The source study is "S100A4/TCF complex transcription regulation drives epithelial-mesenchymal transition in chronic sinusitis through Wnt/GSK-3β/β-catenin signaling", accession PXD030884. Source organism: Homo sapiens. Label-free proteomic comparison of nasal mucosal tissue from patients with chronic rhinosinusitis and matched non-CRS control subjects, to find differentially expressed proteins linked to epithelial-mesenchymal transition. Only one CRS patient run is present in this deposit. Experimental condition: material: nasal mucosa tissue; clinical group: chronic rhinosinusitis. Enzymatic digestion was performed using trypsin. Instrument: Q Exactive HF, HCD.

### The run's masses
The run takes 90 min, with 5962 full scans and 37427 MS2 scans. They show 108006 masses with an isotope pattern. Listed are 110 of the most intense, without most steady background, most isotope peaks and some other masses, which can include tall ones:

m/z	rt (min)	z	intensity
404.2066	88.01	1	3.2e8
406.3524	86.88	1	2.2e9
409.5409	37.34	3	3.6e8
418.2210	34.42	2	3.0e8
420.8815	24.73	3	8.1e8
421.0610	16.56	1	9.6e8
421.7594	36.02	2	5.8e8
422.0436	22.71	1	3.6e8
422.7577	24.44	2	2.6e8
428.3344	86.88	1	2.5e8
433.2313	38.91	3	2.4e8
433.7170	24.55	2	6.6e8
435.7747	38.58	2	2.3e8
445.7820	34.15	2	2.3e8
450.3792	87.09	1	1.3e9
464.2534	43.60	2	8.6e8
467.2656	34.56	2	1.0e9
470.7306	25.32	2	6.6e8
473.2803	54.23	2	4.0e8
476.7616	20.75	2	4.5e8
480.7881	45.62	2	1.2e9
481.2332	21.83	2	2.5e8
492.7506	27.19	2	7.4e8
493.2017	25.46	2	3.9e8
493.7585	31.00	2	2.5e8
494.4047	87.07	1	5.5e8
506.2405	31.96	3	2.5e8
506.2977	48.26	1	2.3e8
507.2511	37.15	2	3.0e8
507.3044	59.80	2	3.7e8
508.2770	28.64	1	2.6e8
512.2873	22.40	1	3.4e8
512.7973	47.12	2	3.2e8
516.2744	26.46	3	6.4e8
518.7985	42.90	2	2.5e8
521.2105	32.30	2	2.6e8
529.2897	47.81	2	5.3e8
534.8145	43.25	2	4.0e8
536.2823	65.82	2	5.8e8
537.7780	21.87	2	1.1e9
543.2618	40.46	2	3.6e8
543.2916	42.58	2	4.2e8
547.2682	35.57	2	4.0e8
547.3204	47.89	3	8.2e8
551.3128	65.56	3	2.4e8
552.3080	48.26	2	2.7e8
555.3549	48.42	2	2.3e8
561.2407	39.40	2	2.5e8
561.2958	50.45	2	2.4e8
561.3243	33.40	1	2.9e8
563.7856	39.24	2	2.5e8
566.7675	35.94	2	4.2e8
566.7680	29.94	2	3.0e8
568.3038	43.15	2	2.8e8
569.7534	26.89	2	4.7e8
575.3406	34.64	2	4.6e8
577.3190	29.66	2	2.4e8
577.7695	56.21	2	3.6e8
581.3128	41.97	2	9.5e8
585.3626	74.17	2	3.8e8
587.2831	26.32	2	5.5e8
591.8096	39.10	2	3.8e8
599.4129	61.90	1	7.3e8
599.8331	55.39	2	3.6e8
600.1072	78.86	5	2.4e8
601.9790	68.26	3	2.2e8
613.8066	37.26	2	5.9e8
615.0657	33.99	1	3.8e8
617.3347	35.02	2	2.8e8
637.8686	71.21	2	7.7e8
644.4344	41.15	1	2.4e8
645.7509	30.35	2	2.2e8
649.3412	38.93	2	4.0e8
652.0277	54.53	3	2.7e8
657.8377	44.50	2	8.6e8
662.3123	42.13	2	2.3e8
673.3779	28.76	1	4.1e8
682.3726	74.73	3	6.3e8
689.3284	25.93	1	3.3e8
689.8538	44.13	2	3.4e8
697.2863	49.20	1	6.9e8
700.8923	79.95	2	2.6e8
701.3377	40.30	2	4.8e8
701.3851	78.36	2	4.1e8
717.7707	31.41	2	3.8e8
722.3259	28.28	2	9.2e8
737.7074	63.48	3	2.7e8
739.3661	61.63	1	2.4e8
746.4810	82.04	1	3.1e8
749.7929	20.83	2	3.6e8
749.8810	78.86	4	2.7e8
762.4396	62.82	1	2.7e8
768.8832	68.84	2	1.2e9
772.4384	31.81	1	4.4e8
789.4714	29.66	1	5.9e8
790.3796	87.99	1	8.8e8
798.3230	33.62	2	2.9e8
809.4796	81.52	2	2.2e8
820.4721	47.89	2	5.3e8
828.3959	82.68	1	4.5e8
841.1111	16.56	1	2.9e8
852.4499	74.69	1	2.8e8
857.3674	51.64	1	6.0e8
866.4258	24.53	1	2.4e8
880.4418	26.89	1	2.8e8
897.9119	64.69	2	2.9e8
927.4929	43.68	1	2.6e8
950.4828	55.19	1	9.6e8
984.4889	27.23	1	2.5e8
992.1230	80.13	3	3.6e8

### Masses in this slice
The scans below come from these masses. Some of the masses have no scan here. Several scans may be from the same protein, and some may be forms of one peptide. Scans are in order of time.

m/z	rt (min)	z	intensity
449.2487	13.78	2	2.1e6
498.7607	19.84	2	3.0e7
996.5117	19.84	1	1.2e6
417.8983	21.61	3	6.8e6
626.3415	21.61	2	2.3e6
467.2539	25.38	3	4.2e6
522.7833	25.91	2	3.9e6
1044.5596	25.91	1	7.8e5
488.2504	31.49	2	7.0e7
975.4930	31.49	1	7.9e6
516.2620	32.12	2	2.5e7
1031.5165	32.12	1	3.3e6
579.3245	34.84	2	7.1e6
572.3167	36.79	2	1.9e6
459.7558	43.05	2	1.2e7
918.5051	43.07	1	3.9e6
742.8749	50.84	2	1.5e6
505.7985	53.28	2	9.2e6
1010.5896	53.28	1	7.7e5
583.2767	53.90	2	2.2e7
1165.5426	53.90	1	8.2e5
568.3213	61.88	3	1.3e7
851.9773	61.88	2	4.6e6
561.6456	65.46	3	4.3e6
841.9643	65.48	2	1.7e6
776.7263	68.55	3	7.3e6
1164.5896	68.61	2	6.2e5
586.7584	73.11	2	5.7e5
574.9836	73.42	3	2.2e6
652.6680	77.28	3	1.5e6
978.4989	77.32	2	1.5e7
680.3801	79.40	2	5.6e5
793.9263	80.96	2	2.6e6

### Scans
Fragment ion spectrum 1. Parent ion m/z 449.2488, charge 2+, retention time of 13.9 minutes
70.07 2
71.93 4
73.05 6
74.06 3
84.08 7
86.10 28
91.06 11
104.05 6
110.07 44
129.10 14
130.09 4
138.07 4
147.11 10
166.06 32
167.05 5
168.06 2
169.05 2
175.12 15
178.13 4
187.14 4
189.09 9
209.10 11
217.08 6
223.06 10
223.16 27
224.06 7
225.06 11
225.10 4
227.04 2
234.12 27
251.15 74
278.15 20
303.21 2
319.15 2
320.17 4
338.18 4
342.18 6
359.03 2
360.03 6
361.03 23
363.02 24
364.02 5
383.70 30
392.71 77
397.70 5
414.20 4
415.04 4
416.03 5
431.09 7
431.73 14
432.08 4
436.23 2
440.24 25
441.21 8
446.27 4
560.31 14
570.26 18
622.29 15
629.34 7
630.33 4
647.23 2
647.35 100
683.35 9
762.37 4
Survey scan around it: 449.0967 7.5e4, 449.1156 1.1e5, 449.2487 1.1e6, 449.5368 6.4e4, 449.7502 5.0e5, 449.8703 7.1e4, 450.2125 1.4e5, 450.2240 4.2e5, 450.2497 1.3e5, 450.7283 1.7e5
Fragment annotation: 175.12 y1 +R, 446.27 y4 +SIA, 560.31 y5 +N, 647.35 y6 +S, 392.71 y7^2 +H, 251.15 b2 +LH, 338.18 b3 +S, 629.34 y6-18, 383.70 y7-18^2, 320.17 b3-18, 223.16 a2, 440.24 precursor-18^2, 225.10 int. HS, 86.10 immonium L/I, 110.07 immonium H
Interpretation: LHSNSIAR (firm, 99%)
Protein: Asporin (ASPN, Q9BXN1)

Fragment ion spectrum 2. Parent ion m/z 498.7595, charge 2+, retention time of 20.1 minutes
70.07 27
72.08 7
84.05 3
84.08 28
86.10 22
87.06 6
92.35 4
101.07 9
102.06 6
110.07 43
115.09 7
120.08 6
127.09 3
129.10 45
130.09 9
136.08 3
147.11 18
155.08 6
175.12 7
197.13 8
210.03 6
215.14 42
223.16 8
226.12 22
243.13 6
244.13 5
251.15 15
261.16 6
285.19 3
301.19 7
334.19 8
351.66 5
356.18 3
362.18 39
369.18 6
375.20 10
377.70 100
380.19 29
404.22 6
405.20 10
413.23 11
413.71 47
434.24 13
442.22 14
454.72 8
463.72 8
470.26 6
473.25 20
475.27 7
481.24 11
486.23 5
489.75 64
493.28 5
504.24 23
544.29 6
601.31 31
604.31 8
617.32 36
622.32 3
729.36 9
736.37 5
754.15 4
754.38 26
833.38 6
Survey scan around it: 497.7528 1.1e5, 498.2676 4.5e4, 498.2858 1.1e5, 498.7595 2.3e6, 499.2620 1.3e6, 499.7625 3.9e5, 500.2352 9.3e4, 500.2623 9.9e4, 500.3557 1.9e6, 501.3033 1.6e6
Fragment annotation: 147.11 y1 +K, 261.16 y2 +N, 375.20 y3 +N, 504.24 y4 +E, 617.32 y5 +L, 754.38 y6 +H, 377.70 y6^2, 434.24 y7^2 +I, 243.13 b2 +EI, 380.19 b3 +H, 493.28 b4 +L, 622.32 b5 +E, 736.37 b6 +N, 129.10 y1-18, 130.09 y1-17, 244.13 y2-17, 486.23 y4-18, 369.18 y6-17^2, 362.18 b3-18, 475.27 b4-18, 604.31 b5-18, 833.38 b7-17, 102.06 a1, 215.14 a2, 489.75 precursor-18^2, 223.16 int. IH-28, 251.15 int. IH, 84.05 immonium E-18, 84.08 immonium K-17, 86.10 immonium L/I, 87.06 immonium N, 110.07 immonium H
Interpretation: EIHLENNK (firm, 99%)
Protein: Asporin (ASPN, Q9BXN1)

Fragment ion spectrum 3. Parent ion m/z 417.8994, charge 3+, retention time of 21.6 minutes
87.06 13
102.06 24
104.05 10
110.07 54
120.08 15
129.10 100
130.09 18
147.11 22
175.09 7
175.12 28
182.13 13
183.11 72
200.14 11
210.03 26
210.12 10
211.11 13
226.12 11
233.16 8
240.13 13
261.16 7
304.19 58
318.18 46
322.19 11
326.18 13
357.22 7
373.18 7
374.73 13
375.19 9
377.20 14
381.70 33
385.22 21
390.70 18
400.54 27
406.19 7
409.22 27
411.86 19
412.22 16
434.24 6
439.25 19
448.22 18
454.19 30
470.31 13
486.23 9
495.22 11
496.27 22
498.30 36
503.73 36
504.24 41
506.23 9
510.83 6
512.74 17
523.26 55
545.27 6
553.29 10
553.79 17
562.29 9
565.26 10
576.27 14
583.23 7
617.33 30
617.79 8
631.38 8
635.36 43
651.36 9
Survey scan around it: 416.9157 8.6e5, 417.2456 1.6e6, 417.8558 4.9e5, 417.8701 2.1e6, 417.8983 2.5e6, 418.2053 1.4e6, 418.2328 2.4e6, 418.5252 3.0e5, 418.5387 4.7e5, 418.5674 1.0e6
Against scan 2, the neutral mass is about 255.17 Da heavier. The peaks in common include that scan's y1, y2, y4, y5 and y7^2. Moved by the same mass: that scan's b2 to 498.30 (b4 here), b3 to 635.36 (b5 here).
Fragment annotation: 147.11 y1 +K, 261.16 y2 +N, 504.24 y4 +EN, 617.33 y5 +L, 434.24 y7^2 +IH, 385.22 b3 +VRE, 498.30 b4 +I, 635.36 b5 +H, 318.18 b5^2, 374.73 b6^2 +L, 439.25 b7^2 +E, 496.27 b8^2 +N, 553.29 b9^2 +N, 129.10 y1-18, 130.09 y1-17, 486.23 y4-18, 120.08 b2-17^2, 357.22 a3, 87.06 immonium N, 102.06 immonium E, 110.07 immonium H
Interpretation: VREIHLENNK (firm, 99%)
Protein: Asporin (ASPN, Q9BXN1)

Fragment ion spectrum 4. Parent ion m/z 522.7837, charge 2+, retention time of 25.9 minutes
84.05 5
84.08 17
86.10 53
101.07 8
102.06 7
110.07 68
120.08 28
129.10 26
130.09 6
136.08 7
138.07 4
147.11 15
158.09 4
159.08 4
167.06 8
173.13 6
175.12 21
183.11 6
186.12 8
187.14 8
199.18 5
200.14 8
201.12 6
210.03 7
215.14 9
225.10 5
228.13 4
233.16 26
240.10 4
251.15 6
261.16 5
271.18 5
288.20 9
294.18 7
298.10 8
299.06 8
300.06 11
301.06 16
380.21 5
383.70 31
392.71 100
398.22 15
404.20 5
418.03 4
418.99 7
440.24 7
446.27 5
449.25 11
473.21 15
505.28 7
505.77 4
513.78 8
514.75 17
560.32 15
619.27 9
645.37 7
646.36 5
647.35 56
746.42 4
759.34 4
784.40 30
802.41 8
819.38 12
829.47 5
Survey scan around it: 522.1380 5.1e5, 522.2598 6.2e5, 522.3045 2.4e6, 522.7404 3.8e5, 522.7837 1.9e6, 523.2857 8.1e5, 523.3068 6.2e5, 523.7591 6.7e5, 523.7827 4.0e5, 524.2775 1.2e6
Relative to scan 1, this peptide measures about 147.07 Da heavier. Shared peaks include that scan's y1, y4, y5, y6 and y7^2. Moved by the same mass: that scan's b2 to 398.22 (b3 here).
Fragment annotation: 175.12 y1 +R, 446.27 y4 +SIA, 560.32 y5 +N, 647.35 y6 +S, 784.40 y7 +H, 392.71 y7^2, 449.25 y8^2 +L, 261.16 b2 +FL, 398.22 b3 +H, 158.09 y1-17, 383.70 y7-18^2, 440.24 y8-18^2, 380.21 b3-18, 233.16 a2, 513.78 precursor-18^2, 173.13 int. SI-28, 183.11 int. SI-18, 201.12 int. SI, 225.10 int. HS, 251.15 int. LH, 86.10 immonium L/I, 110.07 immonium H, 120.08 immonium F
Interpretation: FLHSNSIAR (firm, 98%)
Protein: Asporin (ASPN, Q9BXN1)

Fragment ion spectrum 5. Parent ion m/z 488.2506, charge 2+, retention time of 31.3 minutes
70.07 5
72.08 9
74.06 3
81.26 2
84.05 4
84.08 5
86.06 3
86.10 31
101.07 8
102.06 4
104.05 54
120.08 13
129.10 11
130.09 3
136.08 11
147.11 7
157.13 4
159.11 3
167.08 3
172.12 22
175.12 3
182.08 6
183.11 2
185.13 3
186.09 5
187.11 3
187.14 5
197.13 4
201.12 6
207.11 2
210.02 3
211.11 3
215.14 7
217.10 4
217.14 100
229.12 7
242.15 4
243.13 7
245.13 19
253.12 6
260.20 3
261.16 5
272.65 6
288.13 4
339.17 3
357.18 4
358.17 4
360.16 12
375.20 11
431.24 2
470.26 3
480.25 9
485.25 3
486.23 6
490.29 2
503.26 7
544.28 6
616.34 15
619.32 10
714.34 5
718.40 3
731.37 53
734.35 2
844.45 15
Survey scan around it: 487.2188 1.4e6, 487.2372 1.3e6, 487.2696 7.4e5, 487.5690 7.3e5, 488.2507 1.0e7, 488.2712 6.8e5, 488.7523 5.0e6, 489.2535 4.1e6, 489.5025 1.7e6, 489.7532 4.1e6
Fragment annotation: 147.11 y1 +K, 261.16 y2 +N, 375.20 y3 +N, 503.26 y4 +Q, 616.34 y5 +L, 731.37 y6 +D, 844.45 y7 +L, 245.13 b2 +ML, 360.16 b3 +D, 129.10 y1-18, 130.09 y1-17, 358.17 y3-17, 485.25 y4-18, 486.23 y4-17, 714.34 y6-17, 357.18 y6-18^2, 217.14 a2, 201.12 int. LD-28, 229.12 int. LD, 242.15 int. LQ, 470.26 int. LDLQ, 84.05 immonium Q-17, 84.08 immonium K-17, 86.10 immonium L/I, 101.07 immonium Q, 104.05 immonium M
Interpretation: MLDLQNNK (firm, 99%)
Protein: Asporin (ASPN, Q9BXN1)

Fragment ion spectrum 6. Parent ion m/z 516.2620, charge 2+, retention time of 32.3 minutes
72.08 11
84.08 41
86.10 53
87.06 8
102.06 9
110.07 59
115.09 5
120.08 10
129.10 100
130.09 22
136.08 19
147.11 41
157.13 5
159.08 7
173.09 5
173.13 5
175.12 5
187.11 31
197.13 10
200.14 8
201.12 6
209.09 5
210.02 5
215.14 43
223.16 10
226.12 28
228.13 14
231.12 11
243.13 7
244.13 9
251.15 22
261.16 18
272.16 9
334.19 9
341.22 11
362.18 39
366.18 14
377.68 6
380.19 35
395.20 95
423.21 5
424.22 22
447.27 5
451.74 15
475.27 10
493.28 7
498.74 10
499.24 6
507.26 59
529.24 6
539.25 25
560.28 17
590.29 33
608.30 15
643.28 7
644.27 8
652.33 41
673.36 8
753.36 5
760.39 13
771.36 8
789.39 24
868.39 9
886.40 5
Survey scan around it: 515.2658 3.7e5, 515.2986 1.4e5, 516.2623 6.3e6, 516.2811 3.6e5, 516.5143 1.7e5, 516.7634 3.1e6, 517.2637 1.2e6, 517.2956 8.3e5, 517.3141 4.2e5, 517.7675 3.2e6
Fragment annotation: 147.11 y1 +K, 261.16 y2 +N, 424.22 y3 +Y, 539.25 y4 +D, 652.33 y5 +L, 789.39 y6 +H, 395.20 y6^2, 451.74 y7^2 +L, 243.13 b2 +EL, 380.19 b3 +H, 493.28 b4 +L, 608.30 b5 +D, 771.36 b6 +Y, 129.10 y1-18, 130.09 y1-17, 244.13 y2-17, 362.18 b3-18, 475.27 b4-18, 590.29 b5-18, 753.36 b6-18, 868.39 b7-17, 102.06 a1, 215.14 a2, 507.26 precursor-18^2, 223.16 int. LH-28, 251.15 int. LH, 366.18 int. HLD, 529.24 int. HLDY, 84.08 immonium K-17, 86.10 immonium L/I, 87.06 immonium N, 110.07 immonium H, 136.08 immonium Y
Interpretation: ELHLDYNK (firm, 99%)
Protein: Asporin (ASPN, Q9BXN1)

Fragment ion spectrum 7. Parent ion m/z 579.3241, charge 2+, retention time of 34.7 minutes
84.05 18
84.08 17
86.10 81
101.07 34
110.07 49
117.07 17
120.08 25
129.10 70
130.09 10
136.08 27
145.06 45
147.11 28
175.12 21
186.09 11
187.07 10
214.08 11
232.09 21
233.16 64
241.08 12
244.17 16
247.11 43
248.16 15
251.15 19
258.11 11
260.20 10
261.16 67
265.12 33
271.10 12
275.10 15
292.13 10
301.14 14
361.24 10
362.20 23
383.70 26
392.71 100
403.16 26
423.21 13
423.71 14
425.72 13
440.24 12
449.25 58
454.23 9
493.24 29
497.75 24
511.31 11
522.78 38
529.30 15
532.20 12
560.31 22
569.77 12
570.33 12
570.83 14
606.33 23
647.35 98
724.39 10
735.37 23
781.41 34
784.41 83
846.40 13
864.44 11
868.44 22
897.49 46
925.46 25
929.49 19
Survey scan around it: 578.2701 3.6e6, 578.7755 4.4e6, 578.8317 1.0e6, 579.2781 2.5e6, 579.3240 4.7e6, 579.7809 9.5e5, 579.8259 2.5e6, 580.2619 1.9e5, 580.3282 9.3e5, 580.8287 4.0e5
Against scan 4, this peptide measures about 113.08 Da heavier. Shared peaks include that scan's y1, y5, y6, y7, y7^2 and y8^2. Moved by the same mass: scan 4's b3 to 511.31 (b4 here).
Fragment annotation: 175.12 y1 +R, 560.31 y5, 647.35 y6 +S, 784.41 y7 +H, 392.71 y7^2, 897.49 y8 +L, 449.25 y8^2, 522.78 y9^2 +F, 261.16 b2 +IF, 511.31 b4 +LH, 383.70 y7-18^2, 440.24 y8-18^2, 233.16 a2, 251.15 int. LH, 86.10 immonium L/I, 110.07 immonium H, 120.08 immonium F
Interpretation: IFLHSNSIAR (firm, 99%)
Protein: Asporin (ASPN, Q9BXN1)

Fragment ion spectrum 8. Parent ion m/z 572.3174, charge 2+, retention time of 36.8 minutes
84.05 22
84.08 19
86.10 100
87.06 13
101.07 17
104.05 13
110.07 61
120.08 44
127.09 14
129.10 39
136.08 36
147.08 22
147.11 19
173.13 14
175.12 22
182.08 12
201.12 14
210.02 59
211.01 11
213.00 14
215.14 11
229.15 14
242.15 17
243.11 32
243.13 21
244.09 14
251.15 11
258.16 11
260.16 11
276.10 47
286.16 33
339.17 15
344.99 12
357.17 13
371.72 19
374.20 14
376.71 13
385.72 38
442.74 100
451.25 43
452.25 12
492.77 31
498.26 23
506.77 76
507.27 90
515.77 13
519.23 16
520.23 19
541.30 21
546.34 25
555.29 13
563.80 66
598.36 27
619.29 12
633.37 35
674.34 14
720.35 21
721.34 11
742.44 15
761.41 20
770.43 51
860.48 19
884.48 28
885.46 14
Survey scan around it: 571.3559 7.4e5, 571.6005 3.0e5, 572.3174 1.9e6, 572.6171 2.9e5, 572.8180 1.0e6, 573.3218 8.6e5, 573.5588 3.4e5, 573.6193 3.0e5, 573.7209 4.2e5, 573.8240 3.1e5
Fragment annotation: 260.16 y2 +QL, 374.20 y3 +N, 546.34 b4, 633.37 b5 +S, 770.43 b6 +H, 385.72 b6^2, 884.48 b7 +N, 442.74 b7^2, 506.77 b8^2 +Q, 242.15 y2-18, 243.13 y2-17, 357.17 y3-17, 376.71 b6-18^2, 498.26 b8-17^2, 742.44 a6, 563.80 precursor-17^2, 173.13 int. LS-28, 201.12 int. LS, 243.11 int. NQ, 84.05 immonium Q-17, 86.10 immonium L/I, 87.06 immonium N, 101.07 immonium Q, 110.07 immonium H, 136.08 immonium Y, 507.27 b8^2 13C
Interpretation: RLYLSHNQL (firm, 98%)
Protein: Asporin (ASPN, Q9BXN1)

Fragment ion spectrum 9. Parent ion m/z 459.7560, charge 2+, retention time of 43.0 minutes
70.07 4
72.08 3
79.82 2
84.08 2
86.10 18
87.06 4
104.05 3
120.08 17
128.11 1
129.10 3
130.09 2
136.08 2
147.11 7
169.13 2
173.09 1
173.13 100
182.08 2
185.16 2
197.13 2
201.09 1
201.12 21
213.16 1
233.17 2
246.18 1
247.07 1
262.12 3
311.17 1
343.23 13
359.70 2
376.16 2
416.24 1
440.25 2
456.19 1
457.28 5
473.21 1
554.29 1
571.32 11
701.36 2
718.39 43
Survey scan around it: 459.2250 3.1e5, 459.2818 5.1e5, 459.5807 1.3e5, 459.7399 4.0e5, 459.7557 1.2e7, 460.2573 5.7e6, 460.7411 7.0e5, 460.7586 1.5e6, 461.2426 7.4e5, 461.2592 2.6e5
Fragment annotation: 147.11 y1 +K, 246.18 y2 +V, 343.23 y3 +P, 457.28 y4 +N, 571.32 y5 +N, 718.39 y6 +F, 359.70 y6^2, 416.24 y7^2 +L, 201.12 b2 +SL, 129.10 y1-18, 130.09 y1-17, 440.25 y4-17, 554.29 y5-17, 701.36 y6-17, 173.13 a2, 169.13 int. PV-28, 197.13 int. PV, 262.12 int. FN, 311.17 int. NPV, 376.16 int. FNN, 473.21 int. FNNP, 70.07 immonium P, 72.08 immonium V, 84.08 immonium K-17, 86.10 immonium L/I, 87.06 immonium N, 120.08 immonium F
Interpretation: SLFNNPVK (firm, 99%)
Protein: Asporin (ASPN, Q9BXN1)

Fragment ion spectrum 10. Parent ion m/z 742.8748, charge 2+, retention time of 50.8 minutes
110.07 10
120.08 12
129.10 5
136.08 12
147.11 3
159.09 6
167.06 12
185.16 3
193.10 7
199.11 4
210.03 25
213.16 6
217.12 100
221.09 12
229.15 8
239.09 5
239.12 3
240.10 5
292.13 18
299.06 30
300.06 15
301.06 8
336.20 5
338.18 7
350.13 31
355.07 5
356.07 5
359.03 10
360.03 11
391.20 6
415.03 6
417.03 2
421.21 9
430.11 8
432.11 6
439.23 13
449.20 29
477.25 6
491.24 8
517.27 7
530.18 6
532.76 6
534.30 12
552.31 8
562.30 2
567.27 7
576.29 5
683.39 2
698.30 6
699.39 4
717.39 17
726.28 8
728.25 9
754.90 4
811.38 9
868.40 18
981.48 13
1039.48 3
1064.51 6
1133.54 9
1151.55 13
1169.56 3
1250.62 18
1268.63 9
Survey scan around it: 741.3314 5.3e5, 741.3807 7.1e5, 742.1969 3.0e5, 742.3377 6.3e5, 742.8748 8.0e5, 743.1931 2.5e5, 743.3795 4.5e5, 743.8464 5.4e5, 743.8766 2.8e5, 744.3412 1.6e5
Fragment annotation: 217.12 y2 +PT, 336.20 b3 +VVH, 811.38 b7, 868.40 b8 +G, 981.48 b9 +L, 491.24 b9^2, 1169.56 b11 +TS, 1268.63 b12 +V, 199.11 y2-18, 1064.51 b10-18, 532.76 b10-18^2, 1151.55 b11-18, 1250.62 b12-18, 110.07 immonium H
Interpretation: VVHC[Carbamidomethyl]SDLGLTSVPT (firm, 99%)
Protein: Asporin (ASPN, Q9BXN1)

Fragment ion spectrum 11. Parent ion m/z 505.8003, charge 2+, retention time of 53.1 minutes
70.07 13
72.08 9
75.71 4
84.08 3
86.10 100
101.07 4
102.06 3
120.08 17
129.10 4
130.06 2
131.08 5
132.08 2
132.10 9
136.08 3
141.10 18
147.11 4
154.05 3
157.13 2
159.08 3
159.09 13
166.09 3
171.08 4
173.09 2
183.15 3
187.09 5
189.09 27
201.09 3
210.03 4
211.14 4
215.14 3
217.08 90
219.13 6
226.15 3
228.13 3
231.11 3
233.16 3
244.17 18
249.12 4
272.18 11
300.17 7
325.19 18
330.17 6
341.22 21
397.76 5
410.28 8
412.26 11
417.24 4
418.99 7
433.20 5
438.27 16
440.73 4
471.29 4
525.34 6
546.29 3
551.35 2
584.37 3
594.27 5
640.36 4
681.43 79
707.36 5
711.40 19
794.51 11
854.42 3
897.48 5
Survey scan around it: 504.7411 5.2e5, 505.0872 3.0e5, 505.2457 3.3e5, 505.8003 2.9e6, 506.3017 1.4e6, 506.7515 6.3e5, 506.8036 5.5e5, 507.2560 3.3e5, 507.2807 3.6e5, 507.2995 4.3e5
Fragment annotation: 147.11 y1 +K, 244.17 y2 +P, 471.29 y4 +NL, 584.37 y5 +L, 681.43 y6 +P, 341.22 y6^2, 794.51 y7 +I, 397.76 y7^2, 217.08 b2 +SE, 330.17 b3 +I, 129.10 y1-18, 226.15 y2-18, 189.09 a2, 183.15 int. IP-28, 211.14 int. IP, 228.13 int. LN, 325.19 int. PLN, 438.27 int. IPLN, 70.07 immonium P, 84.08 immonium K-17, 86.10 immonium L/I, 102.06 immonium E
Interpretation: SEIPLNLPK (firm, 98%)
Protein: Asporin (ASPN, Q9BXN1)

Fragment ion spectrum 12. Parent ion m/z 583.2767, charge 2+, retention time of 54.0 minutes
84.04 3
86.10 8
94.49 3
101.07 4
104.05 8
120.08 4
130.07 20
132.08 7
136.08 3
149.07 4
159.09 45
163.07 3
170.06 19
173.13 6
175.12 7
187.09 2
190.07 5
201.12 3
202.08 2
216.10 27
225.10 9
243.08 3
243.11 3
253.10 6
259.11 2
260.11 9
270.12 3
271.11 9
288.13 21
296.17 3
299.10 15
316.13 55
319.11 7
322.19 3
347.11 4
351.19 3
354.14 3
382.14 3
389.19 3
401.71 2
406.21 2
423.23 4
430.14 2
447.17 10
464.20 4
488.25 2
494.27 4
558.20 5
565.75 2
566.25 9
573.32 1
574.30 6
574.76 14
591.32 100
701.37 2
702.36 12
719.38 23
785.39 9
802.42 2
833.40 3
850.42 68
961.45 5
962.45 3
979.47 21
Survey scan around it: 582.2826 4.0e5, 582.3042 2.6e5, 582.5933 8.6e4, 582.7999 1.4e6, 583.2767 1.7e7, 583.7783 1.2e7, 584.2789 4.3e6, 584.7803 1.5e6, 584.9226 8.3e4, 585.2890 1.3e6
Fragment annotation: 175.12 y1 +R, 322.19 y2 +F, 423.23 y3 +T, 494.27 y4 +A, 591.32 y5 +P, 296.17 y5^2, 719.38 y6 +Q, 850.42 y7 +M, 979.47 y8 +E, 316.13 b2 +WE, 447.17 b3 +M, 406.21 y3-17, 573.32 y5-18, 574.30 y5-17, 701.37 y6-18, 702.36 y6-17, 351.19 y6-18^2, 833.40 y7-17, 961.45 y8-18, 962.45 y8-17, 558.20 b4-17, 288.13 a2, 574.76 precursor-17^2, 260.11 int. MQ, 84.04 immonium E-18, 101.07 immonium Q, 104.05 immonium M, 120.08 immonium F, 159.09 immonium W
Interpretation: WEMQPATFR (firm, 99%)
Protein: Asporin (ASPN, Q9BXN1)

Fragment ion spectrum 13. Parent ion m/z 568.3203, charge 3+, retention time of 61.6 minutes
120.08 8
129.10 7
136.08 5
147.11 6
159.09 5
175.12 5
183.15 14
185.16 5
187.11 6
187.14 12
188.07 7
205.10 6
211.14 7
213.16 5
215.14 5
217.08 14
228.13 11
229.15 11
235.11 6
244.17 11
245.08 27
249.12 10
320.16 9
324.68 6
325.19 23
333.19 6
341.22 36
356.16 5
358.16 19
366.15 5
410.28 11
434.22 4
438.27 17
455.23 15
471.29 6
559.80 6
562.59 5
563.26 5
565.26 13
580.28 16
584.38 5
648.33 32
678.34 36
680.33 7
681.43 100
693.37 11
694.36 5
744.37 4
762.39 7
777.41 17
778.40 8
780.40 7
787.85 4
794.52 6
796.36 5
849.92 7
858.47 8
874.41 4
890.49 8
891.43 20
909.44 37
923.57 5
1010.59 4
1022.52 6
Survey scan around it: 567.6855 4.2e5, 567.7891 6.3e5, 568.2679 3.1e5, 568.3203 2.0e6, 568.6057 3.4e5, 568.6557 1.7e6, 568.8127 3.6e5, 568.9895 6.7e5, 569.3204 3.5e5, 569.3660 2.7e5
Compared with scan 11, the neutral mass is about 692.35 Da heavier. Shared peaks include scan 11's y1, y2, y4, y5, y6, y6^2 and y7. Moved by the same mass: that scan's b2 to 909.44 (b8 here), b3 to 1022.52 (b9 here).
Fragment annotation: 147.11 y1 +K, 244.17 y2 +P, 471.29 y4 +NL, 584.38 y5 +L, 681.43 y6 +P, 341.22 y6^2, 794.52 y7 +I, 923.57 y8 +E, 1010.59 y9 +S, 580.28 b5, 693.37 b6 +L, 780.40 b7 +S, 909.44 b8 +E, 455.23 b8^2, 1022.52 b9 +I, 129.10 y1-18, 434.22 b4-18, 563.26 b5-17, 762.39 b7-18, 891.43 b8-18, 183.15 int. IP-28, 211.14 int. IP, 217.08 int. SE, 228.13 int. LN, 325.19 int. PLN, 438.27 int. IPLN
Interpretation: LSHNQLSEIPLNLPK (firm, 99%)
Protein: Asporin (ASPN, Q9BXN1)

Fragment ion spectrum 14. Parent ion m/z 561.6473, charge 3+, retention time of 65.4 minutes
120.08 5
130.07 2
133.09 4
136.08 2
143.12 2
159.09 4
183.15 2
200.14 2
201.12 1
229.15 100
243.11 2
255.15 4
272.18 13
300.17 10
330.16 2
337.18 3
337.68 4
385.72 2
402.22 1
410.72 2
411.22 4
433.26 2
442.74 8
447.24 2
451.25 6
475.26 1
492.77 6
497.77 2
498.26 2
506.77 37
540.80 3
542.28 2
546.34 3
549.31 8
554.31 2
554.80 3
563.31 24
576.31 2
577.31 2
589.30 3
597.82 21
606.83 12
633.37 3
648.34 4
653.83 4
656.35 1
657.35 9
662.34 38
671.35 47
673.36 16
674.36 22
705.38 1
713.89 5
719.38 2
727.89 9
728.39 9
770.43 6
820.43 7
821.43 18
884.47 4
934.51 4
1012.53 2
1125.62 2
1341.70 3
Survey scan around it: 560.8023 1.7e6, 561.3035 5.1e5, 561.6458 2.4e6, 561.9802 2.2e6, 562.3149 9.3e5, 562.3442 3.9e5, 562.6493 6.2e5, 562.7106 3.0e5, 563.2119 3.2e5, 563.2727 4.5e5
Relative to scan 8, the neutral mass is about 539.30 Da heavier. Recurring here: that scan's b4, b5, b6, b6^2, b7, b7^2 and b8^2.
Fragment annotation: 229.15 y2 +PL, 433.26 b3 +RLY, 546.34 b4 +L, 633.37 b5 +S, 770.43 b6 +H, 385.72 b6^2, 884.47 b7 +N, 442.74 b7^2, 1012.53 b8 +Q, 506.77 b8^2, 1125.62 b9 +L, 563.31 b9^2, 606.83 b10^2 +S, 1341.70 b11 +E, 671.35 b11^2, 727.89 b12^2 +I, 497.77 b8-18^2, 498.26 b8-17^2, 554.31 b9-18^2, 554.80 b9-17^2, 597.82 b10-18^2, 662.34 b11-18^2, 719.38 b12-17^2, 201.12 int. LS, 243.11 int. NQ, 330.16 int. LSE, 136.08 immonium Y, 728.39 b12^2 13C
Interpretation: RLYLSHNQLSEIPL (firm, 99%)
Protein: Asporin (ASPN, Q9BXN1)

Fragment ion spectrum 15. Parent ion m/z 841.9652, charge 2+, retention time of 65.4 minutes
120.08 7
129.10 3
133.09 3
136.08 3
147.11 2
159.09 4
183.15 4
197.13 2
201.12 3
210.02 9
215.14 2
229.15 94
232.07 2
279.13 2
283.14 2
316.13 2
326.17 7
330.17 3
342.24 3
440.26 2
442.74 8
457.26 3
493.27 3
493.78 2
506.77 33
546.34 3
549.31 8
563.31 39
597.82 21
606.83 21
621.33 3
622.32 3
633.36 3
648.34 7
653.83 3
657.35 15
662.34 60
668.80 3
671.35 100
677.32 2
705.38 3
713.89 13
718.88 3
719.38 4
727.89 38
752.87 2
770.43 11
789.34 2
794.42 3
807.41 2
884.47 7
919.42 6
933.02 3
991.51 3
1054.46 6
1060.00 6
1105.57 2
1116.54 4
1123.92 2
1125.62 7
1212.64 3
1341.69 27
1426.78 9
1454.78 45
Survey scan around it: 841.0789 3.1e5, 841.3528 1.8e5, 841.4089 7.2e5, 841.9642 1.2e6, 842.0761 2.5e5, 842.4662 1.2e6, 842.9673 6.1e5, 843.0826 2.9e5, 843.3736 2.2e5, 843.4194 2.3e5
The same neutral mass as scan 14, in a different charge state and at about the same time. Shared peaks include scan 14's b8^2, b9, b9^2, b10^2, b11, b11^2, b12^2 and y2.
Fragment annotation: 229.15 y2 +PL, 342.24 y3 +I, 546.34 b4, 770.43 b6 +SH, 884.47 b7 +N, 442.74 b7^2, 506.77 b8^2 +Q, 1125.62 b9 +L, 563.31 b9^2, 1212.64 b10 +S, 606.83 b10^2, 1341.69 b11 +E, 671.35 b11^2, 1454.78 b12 +I, 727.89 b12^2, 597.82 b10-18^2, 662.34 b11-18^2, 718.88 b12-18^2, 719.38 b12-17^2, 1426.78 a12, 201.12 int. LS, 330.17 int. LSE, 136.08 immonium Y
Interpretation: RLYLSHNQLSEIPL (firm, 99%)
Protein: Asporin (ASPN, Q9BXN1)

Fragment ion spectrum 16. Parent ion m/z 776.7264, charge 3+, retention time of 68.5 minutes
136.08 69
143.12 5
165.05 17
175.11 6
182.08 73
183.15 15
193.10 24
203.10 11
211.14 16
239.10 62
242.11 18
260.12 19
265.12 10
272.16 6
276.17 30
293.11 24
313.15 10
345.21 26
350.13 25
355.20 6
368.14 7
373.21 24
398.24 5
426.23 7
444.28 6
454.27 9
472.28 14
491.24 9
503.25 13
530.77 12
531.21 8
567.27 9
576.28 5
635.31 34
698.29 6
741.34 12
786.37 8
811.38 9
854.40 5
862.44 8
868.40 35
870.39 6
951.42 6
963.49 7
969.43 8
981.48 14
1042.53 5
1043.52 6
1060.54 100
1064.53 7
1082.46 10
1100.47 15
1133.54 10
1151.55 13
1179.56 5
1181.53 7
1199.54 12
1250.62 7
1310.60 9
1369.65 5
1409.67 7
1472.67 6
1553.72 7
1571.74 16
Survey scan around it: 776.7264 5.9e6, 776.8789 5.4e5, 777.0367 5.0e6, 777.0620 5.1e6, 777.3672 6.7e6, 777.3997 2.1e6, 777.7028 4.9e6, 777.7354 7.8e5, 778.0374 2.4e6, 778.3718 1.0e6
Compared with scan 10, the neutral mass is about 843.42 Da heavier. Shared peaks include that scan's b7, b8, b9 and b9^2. Shifted by that mass: scan 10's y2 to 1060.54 (y9 here).
Fragment annotation: 276.17 y2 +TR, 635.31 y5 +PFD, 862.44 y7 +NI, 963.49 y8 +T, 1060.54 y9 +P, 530.77 y9^2, 698.29 b6, 811.38 b7 +L, 868.40 b8 +G, 981.48 b9 +L, 491.24 b9^2, 1042.53 y9-18, 1043.52 y9-17, 1064.53 b10-18, 1151.55 b11-18, 576.28 b11-18^2, 1250.62 b12-18, 272.16 int. GLT, 313.15 int. PTN, 426.23 int. PTNI
Interpretation: VVHC[Carbamidomethyl]SDLGLTSVPTNIPFDTR (good, 90%)
Protein: Asporin (ASPN, Q9BXN1)

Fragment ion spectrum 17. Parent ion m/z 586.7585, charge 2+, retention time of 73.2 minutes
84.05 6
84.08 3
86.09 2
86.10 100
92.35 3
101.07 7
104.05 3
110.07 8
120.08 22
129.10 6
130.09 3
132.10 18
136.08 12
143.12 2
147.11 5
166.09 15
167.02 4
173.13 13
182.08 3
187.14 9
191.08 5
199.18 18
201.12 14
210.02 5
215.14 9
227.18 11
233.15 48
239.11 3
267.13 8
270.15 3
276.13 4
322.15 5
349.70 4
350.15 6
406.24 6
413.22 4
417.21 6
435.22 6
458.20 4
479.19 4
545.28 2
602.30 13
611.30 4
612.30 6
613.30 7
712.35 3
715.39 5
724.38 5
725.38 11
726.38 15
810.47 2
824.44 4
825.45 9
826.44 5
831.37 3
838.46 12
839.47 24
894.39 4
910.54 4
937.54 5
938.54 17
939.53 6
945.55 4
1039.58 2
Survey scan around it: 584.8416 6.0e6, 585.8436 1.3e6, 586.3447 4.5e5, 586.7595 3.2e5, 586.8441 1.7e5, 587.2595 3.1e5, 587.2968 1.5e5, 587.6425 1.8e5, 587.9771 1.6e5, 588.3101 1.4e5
Fragment annotation: 166.09 y1 +F, 267.13 y2 +T, 435.22 y4 +PA, 350.15 b2 +YW, 479.19 b3 +E, 417.21 y4-18, 322.15 a2, 84.05 immonium E-18, 101.07 immonium Q, 104.05 immonium M, 120.08 immonium F, 136.08 immonium Y
Interpretation: YWEMQPATF (fair, 80%)
Protein: Asporin (ASPN, Q9BXN1), if the peptide is right

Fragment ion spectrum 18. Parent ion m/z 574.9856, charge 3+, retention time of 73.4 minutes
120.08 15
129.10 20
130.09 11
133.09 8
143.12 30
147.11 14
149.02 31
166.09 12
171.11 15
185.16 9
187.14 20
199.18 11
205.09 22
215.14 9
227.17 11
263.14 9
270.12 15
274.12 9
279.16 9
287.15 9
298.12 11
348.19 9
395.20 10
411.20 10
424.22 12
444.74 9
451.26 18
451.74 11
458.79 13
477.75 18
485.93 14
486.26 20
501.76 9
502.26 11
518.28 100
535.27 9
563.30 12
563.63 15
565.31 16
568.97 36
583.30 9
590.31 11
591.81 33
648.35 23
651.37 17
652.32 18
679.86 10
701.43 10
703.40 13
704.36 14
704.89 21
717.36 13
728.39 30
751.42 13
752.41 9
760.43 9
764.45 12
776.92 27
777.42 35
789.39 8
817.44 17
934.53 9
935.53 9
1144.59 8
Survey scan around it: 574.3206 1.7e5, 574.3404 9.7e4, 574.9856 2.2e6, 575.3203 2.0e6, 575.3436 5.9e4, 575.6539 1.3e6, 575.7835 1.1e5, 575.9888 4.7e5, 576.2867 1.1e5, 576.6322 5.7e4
Relative to scan 6, the neutral mass is about 691.43 Da heavier. Recurring here: scan 6's y1, y3, y5, y6, y6^2 and y7^2.
Fragment annotation: 147.11 y1 +K, 424.22 y3 +YN, 270.12 y4^2 +D, 652.32 y5 +L, 789.39 y6 +H, 395.20 y6^2, 451.74 y7^2 +L, 1144.59 y9 +LE, 679.86 y11^2 +TL, 728.39 y12^2 +P, 485.93 y12^3, 776.92 y13^2 +P, 518.28 y13^3, 171.11 b2 +GL, 129.10 y1-18, 130.09 y1-17, 143.12 a2, 568.97 precursor-18^3, 651.37 int. PPTLLE, 486.26 y12^3 13C, 777.42 y13^2 13C
Interpretation: GLPPTLLELHLDYNK (firm, 99%)
Protein: Asporin (ASPN, Q9BXN1)

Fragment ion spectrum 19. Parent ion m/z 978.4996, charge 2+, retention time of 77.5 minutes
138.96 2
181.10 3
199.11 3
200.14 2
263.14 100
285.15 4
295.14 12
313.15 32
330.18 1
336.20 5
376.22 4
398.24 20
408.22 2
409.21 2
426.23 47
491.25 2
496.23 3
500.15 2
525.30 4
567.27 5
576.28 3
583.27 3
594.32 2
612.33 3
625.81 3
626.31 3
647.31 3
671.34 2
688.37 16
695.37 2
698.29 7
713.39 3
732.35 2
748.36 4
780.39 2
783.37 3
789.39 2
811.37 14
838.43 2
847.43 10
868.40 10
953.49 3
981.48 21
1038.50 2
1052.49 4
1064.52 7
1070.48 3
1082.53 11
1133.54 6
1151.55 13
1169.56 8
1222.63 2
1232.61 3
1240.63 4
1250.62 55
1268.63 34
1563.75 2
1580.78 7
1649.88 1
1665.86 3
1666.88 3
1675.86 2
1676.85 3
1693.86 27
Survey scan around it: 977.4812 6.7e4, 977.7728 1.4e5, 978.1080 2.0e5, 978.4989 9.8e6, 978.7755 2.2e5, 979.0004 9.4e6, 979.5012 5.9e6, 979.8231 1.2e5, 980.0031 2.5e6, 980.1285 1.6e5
Against scan 16, this peptide measures about 372.17 Da lighter. Recurring here: scan 16's b6, b7, b8, b9 and b9^2. Shifted by that mass: scan 16's y5 to 263.14 (y2 here), y9 to 688.37 (y6 here).
Fragment annotation: 263.14 y2 +PF, 376.22 y3 +I, 688.37 y6 +PTN, 336.20 b3 +VVH, 496.23 b4 +C[Carbamidomethyl], 583.27 b5 +S, 698.29 b6 +D, 811.37 b7 +L, 868.40 b8 +G, 981.48 b9 +L, 491.25 b9^2, 1082.53 b10 +T, 1169.56 b11 +S, 1268.63 b12 +V, 1580.78 b15 +PTN, 1693.86 b16 +I, 847.43 b16^2, 671.34 y6-17, 1064.52 b10-18, 1151.55 b11-18, 576.28 b11-18^2, 1250.62 b12-18, 625.81 b12-18^2, 1563.75 b15-17, 1675.86 b16-18, 838.43 b16-18^2, 953.49 a9, 1240.63 a12, 1665.86 a16, 181.10 int. PT-18, 199.11 int. PT, 295.14 int. PTN-18, 313.15 int. PTN, 426.23 int. PTNI, 500.15 int. HC[Carbamidomethyl]SD, 626.31 b12-18^2 13C, 1676.85 b16-18 13C
Interpretation: VVHC[Carbamidomethyl]SDLGLTSVPTNIPF (firm, 99%)
Protein: Asporin (ASPN, Q9BXN1)

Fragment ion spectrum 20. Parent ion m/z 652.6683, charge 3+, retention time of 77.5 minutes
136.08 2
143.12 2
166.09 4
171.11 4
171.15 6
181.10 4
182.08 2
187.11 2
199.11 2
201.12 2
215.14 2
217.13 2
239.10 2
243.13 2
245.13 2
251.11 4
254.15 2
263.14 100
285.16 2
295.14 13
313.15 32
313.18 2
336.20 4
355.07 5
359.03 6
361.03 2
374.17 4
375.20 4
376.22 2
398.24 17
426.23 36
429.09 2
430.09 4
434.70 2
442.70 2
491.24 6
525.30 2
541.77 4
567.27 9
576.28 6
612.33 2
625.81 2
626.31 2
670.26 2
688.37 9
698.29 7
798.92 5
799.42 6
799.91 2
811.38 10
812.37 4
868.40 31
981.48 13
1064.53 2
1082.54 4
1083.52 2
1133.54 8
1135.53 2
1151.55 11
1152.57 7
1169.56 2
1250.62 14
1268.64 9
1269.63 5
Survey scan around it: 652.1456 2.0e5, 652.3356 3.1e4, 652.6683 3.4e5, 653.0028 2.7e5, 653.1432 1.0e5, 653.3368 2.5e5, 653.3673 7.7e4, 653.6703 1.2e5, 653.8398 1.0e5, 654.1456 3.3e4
The same neutral mass as scan 19, in a different charge state and at about the same time. Shared peaks include that scan's b9, b9^2, b10, b11, b12, y2, y3 and y6.
Fragment annotation: 166.09 y1 +F, 263.14 y2 +P, 376.22 y3 +I, 688.37 y6 +PTN, 336.20 b3 +VVH, 698.29 b6 +C[Carbamidomethyl]SD, 811.38 b7 +L, 868.40 b8 +G, 434.70 b8^2, 981.48 b9 +L, 491.24 b9^2, 1082.54 b10 +T, 541.77 b10^2, 1169.56 b11 +S, 1268.64 b12 +V, 1064.53 b10-18, 1151.55 b11-18, 576.28 b11-18^2, 1250.62 b12-18, 625.81 b12-18^2, 171.15 a2, 143.12 int. LG-28, 171.11 int. LG, 181.10 int. PT-18, 187.11 int. SV, 199.11 int. PT, 215.14 int. LT, 295.14 int. PTN-18, 313.15 int. PTN, 426.23 int. PTNI, 626.31 b12-18^2 13C
Interpretation: VVHC[Carbamidomethyl]SDLGLTSVPTNIPF (firm, 99%)
Protein: Asporin (ASPN, Q9BXN1)

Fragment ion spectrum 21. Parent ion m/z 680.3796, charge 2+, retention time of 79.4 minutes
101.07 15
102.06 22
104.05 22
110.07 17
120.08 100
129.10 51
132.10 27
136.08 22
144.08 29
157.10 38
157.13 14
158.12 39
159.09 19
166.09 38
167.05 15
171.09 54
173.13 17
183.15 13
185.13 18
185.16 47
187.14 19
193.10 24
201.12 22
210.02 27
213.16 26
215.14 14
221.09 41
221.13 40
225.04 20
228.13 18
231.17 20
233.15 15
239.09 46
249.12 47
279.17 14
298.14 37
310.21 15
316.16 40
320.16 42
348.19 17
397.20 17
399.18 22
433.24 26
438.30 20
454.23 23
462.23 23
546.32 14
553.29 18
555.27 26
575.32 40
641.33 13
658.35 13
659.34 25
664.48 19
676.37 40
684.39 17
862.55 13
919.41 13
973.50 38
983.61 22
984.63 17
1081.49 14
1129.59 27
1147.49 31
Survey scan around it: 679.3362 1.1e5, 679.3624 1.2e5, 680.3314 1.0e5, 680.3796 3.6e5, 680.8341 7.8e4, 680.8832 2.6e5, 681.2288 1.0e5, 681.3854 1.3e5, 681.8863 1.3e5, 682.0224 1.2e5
Fragment annotation: 132.10 y1 +L, 231.17 y2 +V, 684.39 y7, 249.12 b2 +TF, 348.19 b3 +V, 462.23 b4 +N, 575.32 b5 +I, 676.37 b6 +T, 973.50 b9 +PAE, 1129.59 b11 +VG, 213.16 y2-18, 658.35 b6-18, 659.34 b6-17, 221.13 a2, 298.14 int. PAE, 397.20 int. PAEV, 454.23 int. PAEVG, 553.29 int. PAEVGV, 102.06 immonium E, 120.08 immonium F
Interpretation: TFVNITPAEVGVL (firm, 99%)
Protein: Profilin-1 (PFN1, P07737)

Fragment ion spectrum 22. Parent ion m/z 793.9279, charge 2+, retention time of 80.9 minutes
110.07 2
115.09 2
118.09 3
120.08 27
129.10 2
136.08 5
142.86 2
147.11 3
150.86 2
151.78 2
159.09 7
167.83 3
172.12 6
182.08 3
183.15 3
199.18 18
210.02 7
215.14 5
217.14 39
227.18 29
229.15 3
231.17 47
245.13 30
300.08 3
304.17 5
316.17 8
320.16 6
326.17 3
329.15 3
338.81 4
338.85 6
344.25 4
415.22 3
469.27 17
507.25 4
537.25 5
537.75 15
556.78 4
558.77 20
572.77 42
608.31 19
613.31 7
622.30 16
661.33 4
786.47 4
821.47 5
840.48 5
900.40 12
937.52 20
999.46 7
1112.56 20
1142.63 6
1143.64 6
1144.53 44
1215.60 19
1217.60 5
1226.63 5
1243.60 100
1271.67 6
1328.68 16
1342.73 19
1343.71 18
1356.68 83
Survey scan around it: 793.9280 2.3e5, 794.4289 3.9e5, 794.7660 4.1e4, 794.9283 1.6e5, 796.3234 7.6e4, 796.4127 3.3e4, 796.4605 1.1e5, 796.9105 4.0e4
Fragment annotation: 118.09 y1 +V, 231.17 y2 +L, 344.25 y3 +L, 1142.63 y10, 1271.67 y11 +E, 1342.73 y12 +A, 245.13 b2 +ML, 316.17 b3 +A, 537.25 b9^2, 1144.53 b10 +A, 572.77 b10^2, 1243.60 b11 +V, 622.30 b11^2, 1356.68 b12 +L, 217.14 a2, 1215.60 a11, 1328.68 a12, 199.18 int. LL-28, 227.18 int. LL, 1143.64 y10 13C
Interpretation: MLAEDELRDAVLLV (firm, 99%)
Protein: ADP-ribosylation factor 1 (ARF1, P84077) (or a close relative)

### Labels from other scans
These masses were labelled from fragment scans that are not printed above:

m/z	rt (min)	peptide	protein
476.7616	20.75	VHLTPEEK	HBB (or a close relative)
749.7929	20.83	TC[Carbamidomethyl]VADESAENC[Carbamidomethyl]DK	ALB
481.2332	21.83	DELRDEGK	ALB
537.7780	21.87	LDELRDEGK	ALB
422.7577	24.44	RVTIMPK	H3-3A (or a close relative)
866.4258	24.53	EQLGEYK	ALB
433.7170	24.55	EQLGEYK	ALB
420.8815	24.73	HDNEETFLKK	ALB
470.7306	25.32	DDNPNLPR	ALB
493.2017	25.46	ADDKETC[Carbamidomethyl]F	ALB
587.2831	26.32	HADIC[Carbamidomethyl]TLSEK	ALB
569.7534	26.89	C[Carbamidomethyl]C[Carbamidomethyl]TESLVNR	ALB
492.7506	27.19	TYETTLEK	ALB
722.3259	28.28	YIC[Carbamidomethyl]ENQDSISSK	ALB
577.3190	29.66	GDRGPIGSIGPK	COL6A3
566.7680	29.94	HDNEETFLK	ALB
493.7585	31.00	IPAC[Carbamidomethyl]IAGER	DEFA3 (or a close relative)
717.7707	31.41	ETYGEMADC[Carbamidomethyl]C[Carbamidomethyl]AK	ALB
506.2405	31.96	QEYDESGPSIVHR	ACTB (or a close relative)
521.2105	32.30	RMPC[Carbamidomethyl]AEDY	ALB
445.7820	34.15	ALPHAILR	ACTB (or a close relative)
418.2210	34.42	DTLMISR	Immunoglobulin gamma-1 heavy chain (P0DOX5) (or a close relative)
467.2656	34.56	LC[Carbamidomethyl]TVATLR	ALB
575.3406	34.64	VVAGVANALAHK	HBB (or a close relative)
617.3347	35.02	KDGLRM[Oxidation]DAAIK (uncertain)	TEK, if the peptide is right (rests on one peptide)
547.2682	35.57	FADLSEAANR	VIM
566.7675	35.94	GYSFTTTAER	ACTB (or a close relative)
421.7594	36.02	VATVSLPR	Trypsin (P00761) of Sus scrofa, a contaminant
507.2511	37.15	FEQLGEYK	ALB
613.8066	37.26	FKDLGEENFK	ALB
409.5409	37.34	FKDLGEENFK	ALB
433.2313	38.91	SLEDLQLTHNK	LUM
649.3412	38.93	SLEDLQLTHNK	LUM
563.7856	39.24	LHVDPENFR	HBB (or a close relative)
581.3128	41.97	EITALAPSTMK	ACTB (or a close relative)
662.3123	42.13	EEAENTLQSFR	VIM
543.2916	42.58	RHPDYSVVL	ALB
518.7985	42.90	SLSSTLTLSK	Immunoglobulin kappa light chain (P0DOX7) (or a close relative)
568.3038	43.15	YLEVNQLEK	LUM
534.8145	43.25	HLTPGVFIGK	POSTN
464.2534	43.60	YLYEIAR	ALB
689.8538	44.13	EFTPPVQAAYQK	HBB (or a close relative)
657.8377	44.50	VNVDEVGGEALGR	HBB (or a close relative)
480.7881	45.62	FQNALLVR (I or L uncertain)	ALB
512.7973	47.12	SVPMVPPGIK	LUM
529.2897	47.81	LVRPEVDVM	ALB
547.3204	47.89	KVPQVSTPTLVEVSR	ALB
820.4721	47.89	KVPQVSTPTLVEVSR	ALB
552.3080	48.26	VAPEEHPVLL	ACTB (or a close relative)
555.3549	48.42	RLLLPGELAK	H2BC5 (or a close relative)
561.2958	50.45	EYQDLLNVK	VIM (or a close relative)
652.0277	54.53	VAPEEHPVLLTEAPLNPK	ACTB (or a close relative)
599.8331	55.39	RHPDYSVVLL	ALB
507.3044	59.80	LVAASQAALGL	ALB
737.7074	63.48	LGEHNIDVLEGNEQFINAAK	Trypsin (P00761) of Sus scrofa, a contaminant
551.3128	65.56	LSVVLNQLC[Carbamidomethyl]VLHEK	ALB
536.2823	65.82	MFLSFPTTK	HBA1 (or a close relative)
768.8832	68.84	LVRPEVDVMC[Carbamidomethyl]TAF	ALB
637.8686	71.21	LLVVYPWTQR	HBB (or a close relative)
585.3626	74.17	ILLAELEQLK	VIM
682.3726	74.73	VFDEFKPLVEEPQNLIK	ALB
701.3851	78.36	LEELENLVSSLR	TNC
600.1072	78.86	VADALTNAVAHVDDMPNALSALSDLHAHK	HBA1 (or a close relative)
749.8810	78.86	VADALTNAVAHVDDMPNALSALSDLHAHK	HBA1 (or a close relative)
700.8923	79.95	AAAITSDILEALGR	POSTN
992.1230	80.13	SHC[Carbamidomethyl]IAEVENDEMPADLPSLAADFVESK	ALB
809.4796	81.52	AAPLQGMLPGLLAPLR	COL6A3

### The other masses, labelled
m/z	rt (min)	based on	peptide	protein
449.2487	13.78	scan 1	LHSNSIAR	ASPN
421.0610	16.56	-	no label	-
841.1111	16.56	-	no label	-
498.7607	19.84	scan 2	EIHLENNK	ASPN
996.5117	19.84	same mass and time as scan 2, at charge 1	EIHLENNK	ASPN
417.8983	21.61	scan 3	VREIHLENNK	ASPN
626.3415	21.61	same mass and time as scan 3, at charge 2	VREIHLENNK	ASPN
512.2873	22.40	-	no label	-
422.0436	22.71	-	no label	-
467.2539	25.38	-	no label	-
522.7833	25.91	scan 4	FLHSNSIAR	ASPN
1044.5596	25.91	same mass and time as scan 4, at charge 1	FLHSNSIAR	ASPN
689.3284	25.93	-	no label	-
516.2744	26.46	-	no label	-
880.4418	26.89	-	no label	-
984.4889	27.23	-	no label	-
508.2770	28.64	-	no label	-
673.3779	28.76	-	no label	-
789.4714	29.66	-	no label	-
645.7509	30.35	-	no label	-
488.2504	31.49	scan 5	MLDLQNNK	ASPN
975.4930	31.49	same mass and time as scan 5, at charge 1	MLDLQNNK	ASPN
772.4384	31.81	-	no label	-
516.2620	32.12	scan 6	ELHLDYNK	ASPN
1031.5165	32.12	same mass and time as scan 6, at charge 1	ELHLDYNK	ASPN
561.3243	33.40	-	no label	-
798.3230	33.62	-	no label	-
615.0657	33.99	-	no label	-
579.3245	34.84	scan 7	IFLHSNSIAR	ASPN
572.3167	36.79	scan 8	RLYLSHNQL	ASPN
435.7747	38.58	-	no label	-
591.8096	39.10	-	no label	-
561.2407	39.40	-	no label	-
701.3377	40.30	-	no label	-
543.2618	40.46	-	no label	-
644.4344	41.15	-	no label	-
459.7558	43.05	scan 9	SLFNNPVK	ASPN
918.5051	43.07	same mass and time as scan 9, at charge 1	SLFNNPVK	ASPN
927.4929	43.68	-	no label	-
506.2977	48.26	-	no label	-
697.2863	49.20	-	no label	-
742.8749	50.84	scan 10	VVHC[Carbamidomethyl]SDLGLTSVPT	ASPN
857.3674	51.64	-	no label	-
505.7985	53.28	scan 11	SEIPLNLPK	ASPN
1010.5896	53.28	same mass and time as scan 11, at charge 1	SEIPLNLPK	ASPN
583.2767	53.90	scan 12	WEMQPATFR	ASPN
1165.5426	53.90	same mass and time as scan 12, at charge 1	WEMQPATFR	ASPN
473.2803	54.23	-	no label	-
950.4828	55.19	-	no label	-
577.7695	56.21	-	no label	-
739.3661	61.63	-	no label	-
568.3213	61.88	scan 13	LSHNQLSEIPLNLPK	ASPN
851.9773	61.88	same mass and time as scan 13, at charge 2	LSHNQLSEIPLNLPK	ASPN
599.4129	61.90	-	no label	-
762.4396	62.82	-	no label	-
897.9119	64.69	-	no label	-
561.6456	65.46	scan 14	RLYLSHNQLSEIPL	ASPN
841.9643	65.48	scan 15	RLYLSHNQLSEIPL	ASPN
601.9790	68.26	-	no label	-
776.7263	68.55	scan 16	VVHC[Carbamidomethyl]SDLGLTSVPTNIPFDTR	ASPN
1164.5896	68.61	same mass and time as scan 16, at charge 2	VVHC[Carbamidomethyl]SDLGLTSVPTNIPFDTR	ASPN
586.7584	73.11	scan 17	YWEMQPATF (uncertain)	ASPN, if the peptide is right
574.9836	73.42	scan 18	GLPPTLLELHLDYNK	ASPN
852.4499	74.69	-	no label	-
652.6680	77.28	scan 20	VVHC[Carbamidomethyl]SDLGLTSVPTNIPF	ASPN
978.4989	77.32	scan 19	VVHC[Carbamidomethyl]SDLGLTSVPTNIPF	ASPN
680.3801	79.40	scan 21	TFVNITPAEVGVL	PFN1
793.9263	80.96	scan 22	MLAEDELRDAVLLV	ARF1 (or a close relative)
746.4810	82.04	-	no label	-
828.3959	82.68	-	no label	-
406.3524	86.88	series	likely an ethoxylated polymer, in a series 44.026 Da apart in neutral mass	-
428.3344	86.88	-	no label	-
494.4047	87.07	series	likely an ethoxylated polymer, in a series 44.026 Da apart in neutral mass	-
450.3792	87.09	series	likely an ethoxylated polymer, in a series 44.026 Da apart in neutral mass	-
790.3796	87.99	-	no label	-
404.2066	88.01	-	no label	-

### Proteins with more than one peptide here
- Scans 1, 2, 3, 4, 5, 6, 7, 8, 9, 10, 11, 12, 13, 14, 15, 16, 18, 19 and 20: 17 peptides of Asporin (ASPN, Q9BXN1). These scans cover residues 85-113, 154-171, 238-252, 291-300, 317-326, 348-355 and 357-365 of its 380 residues. Scan 17 may belong here too.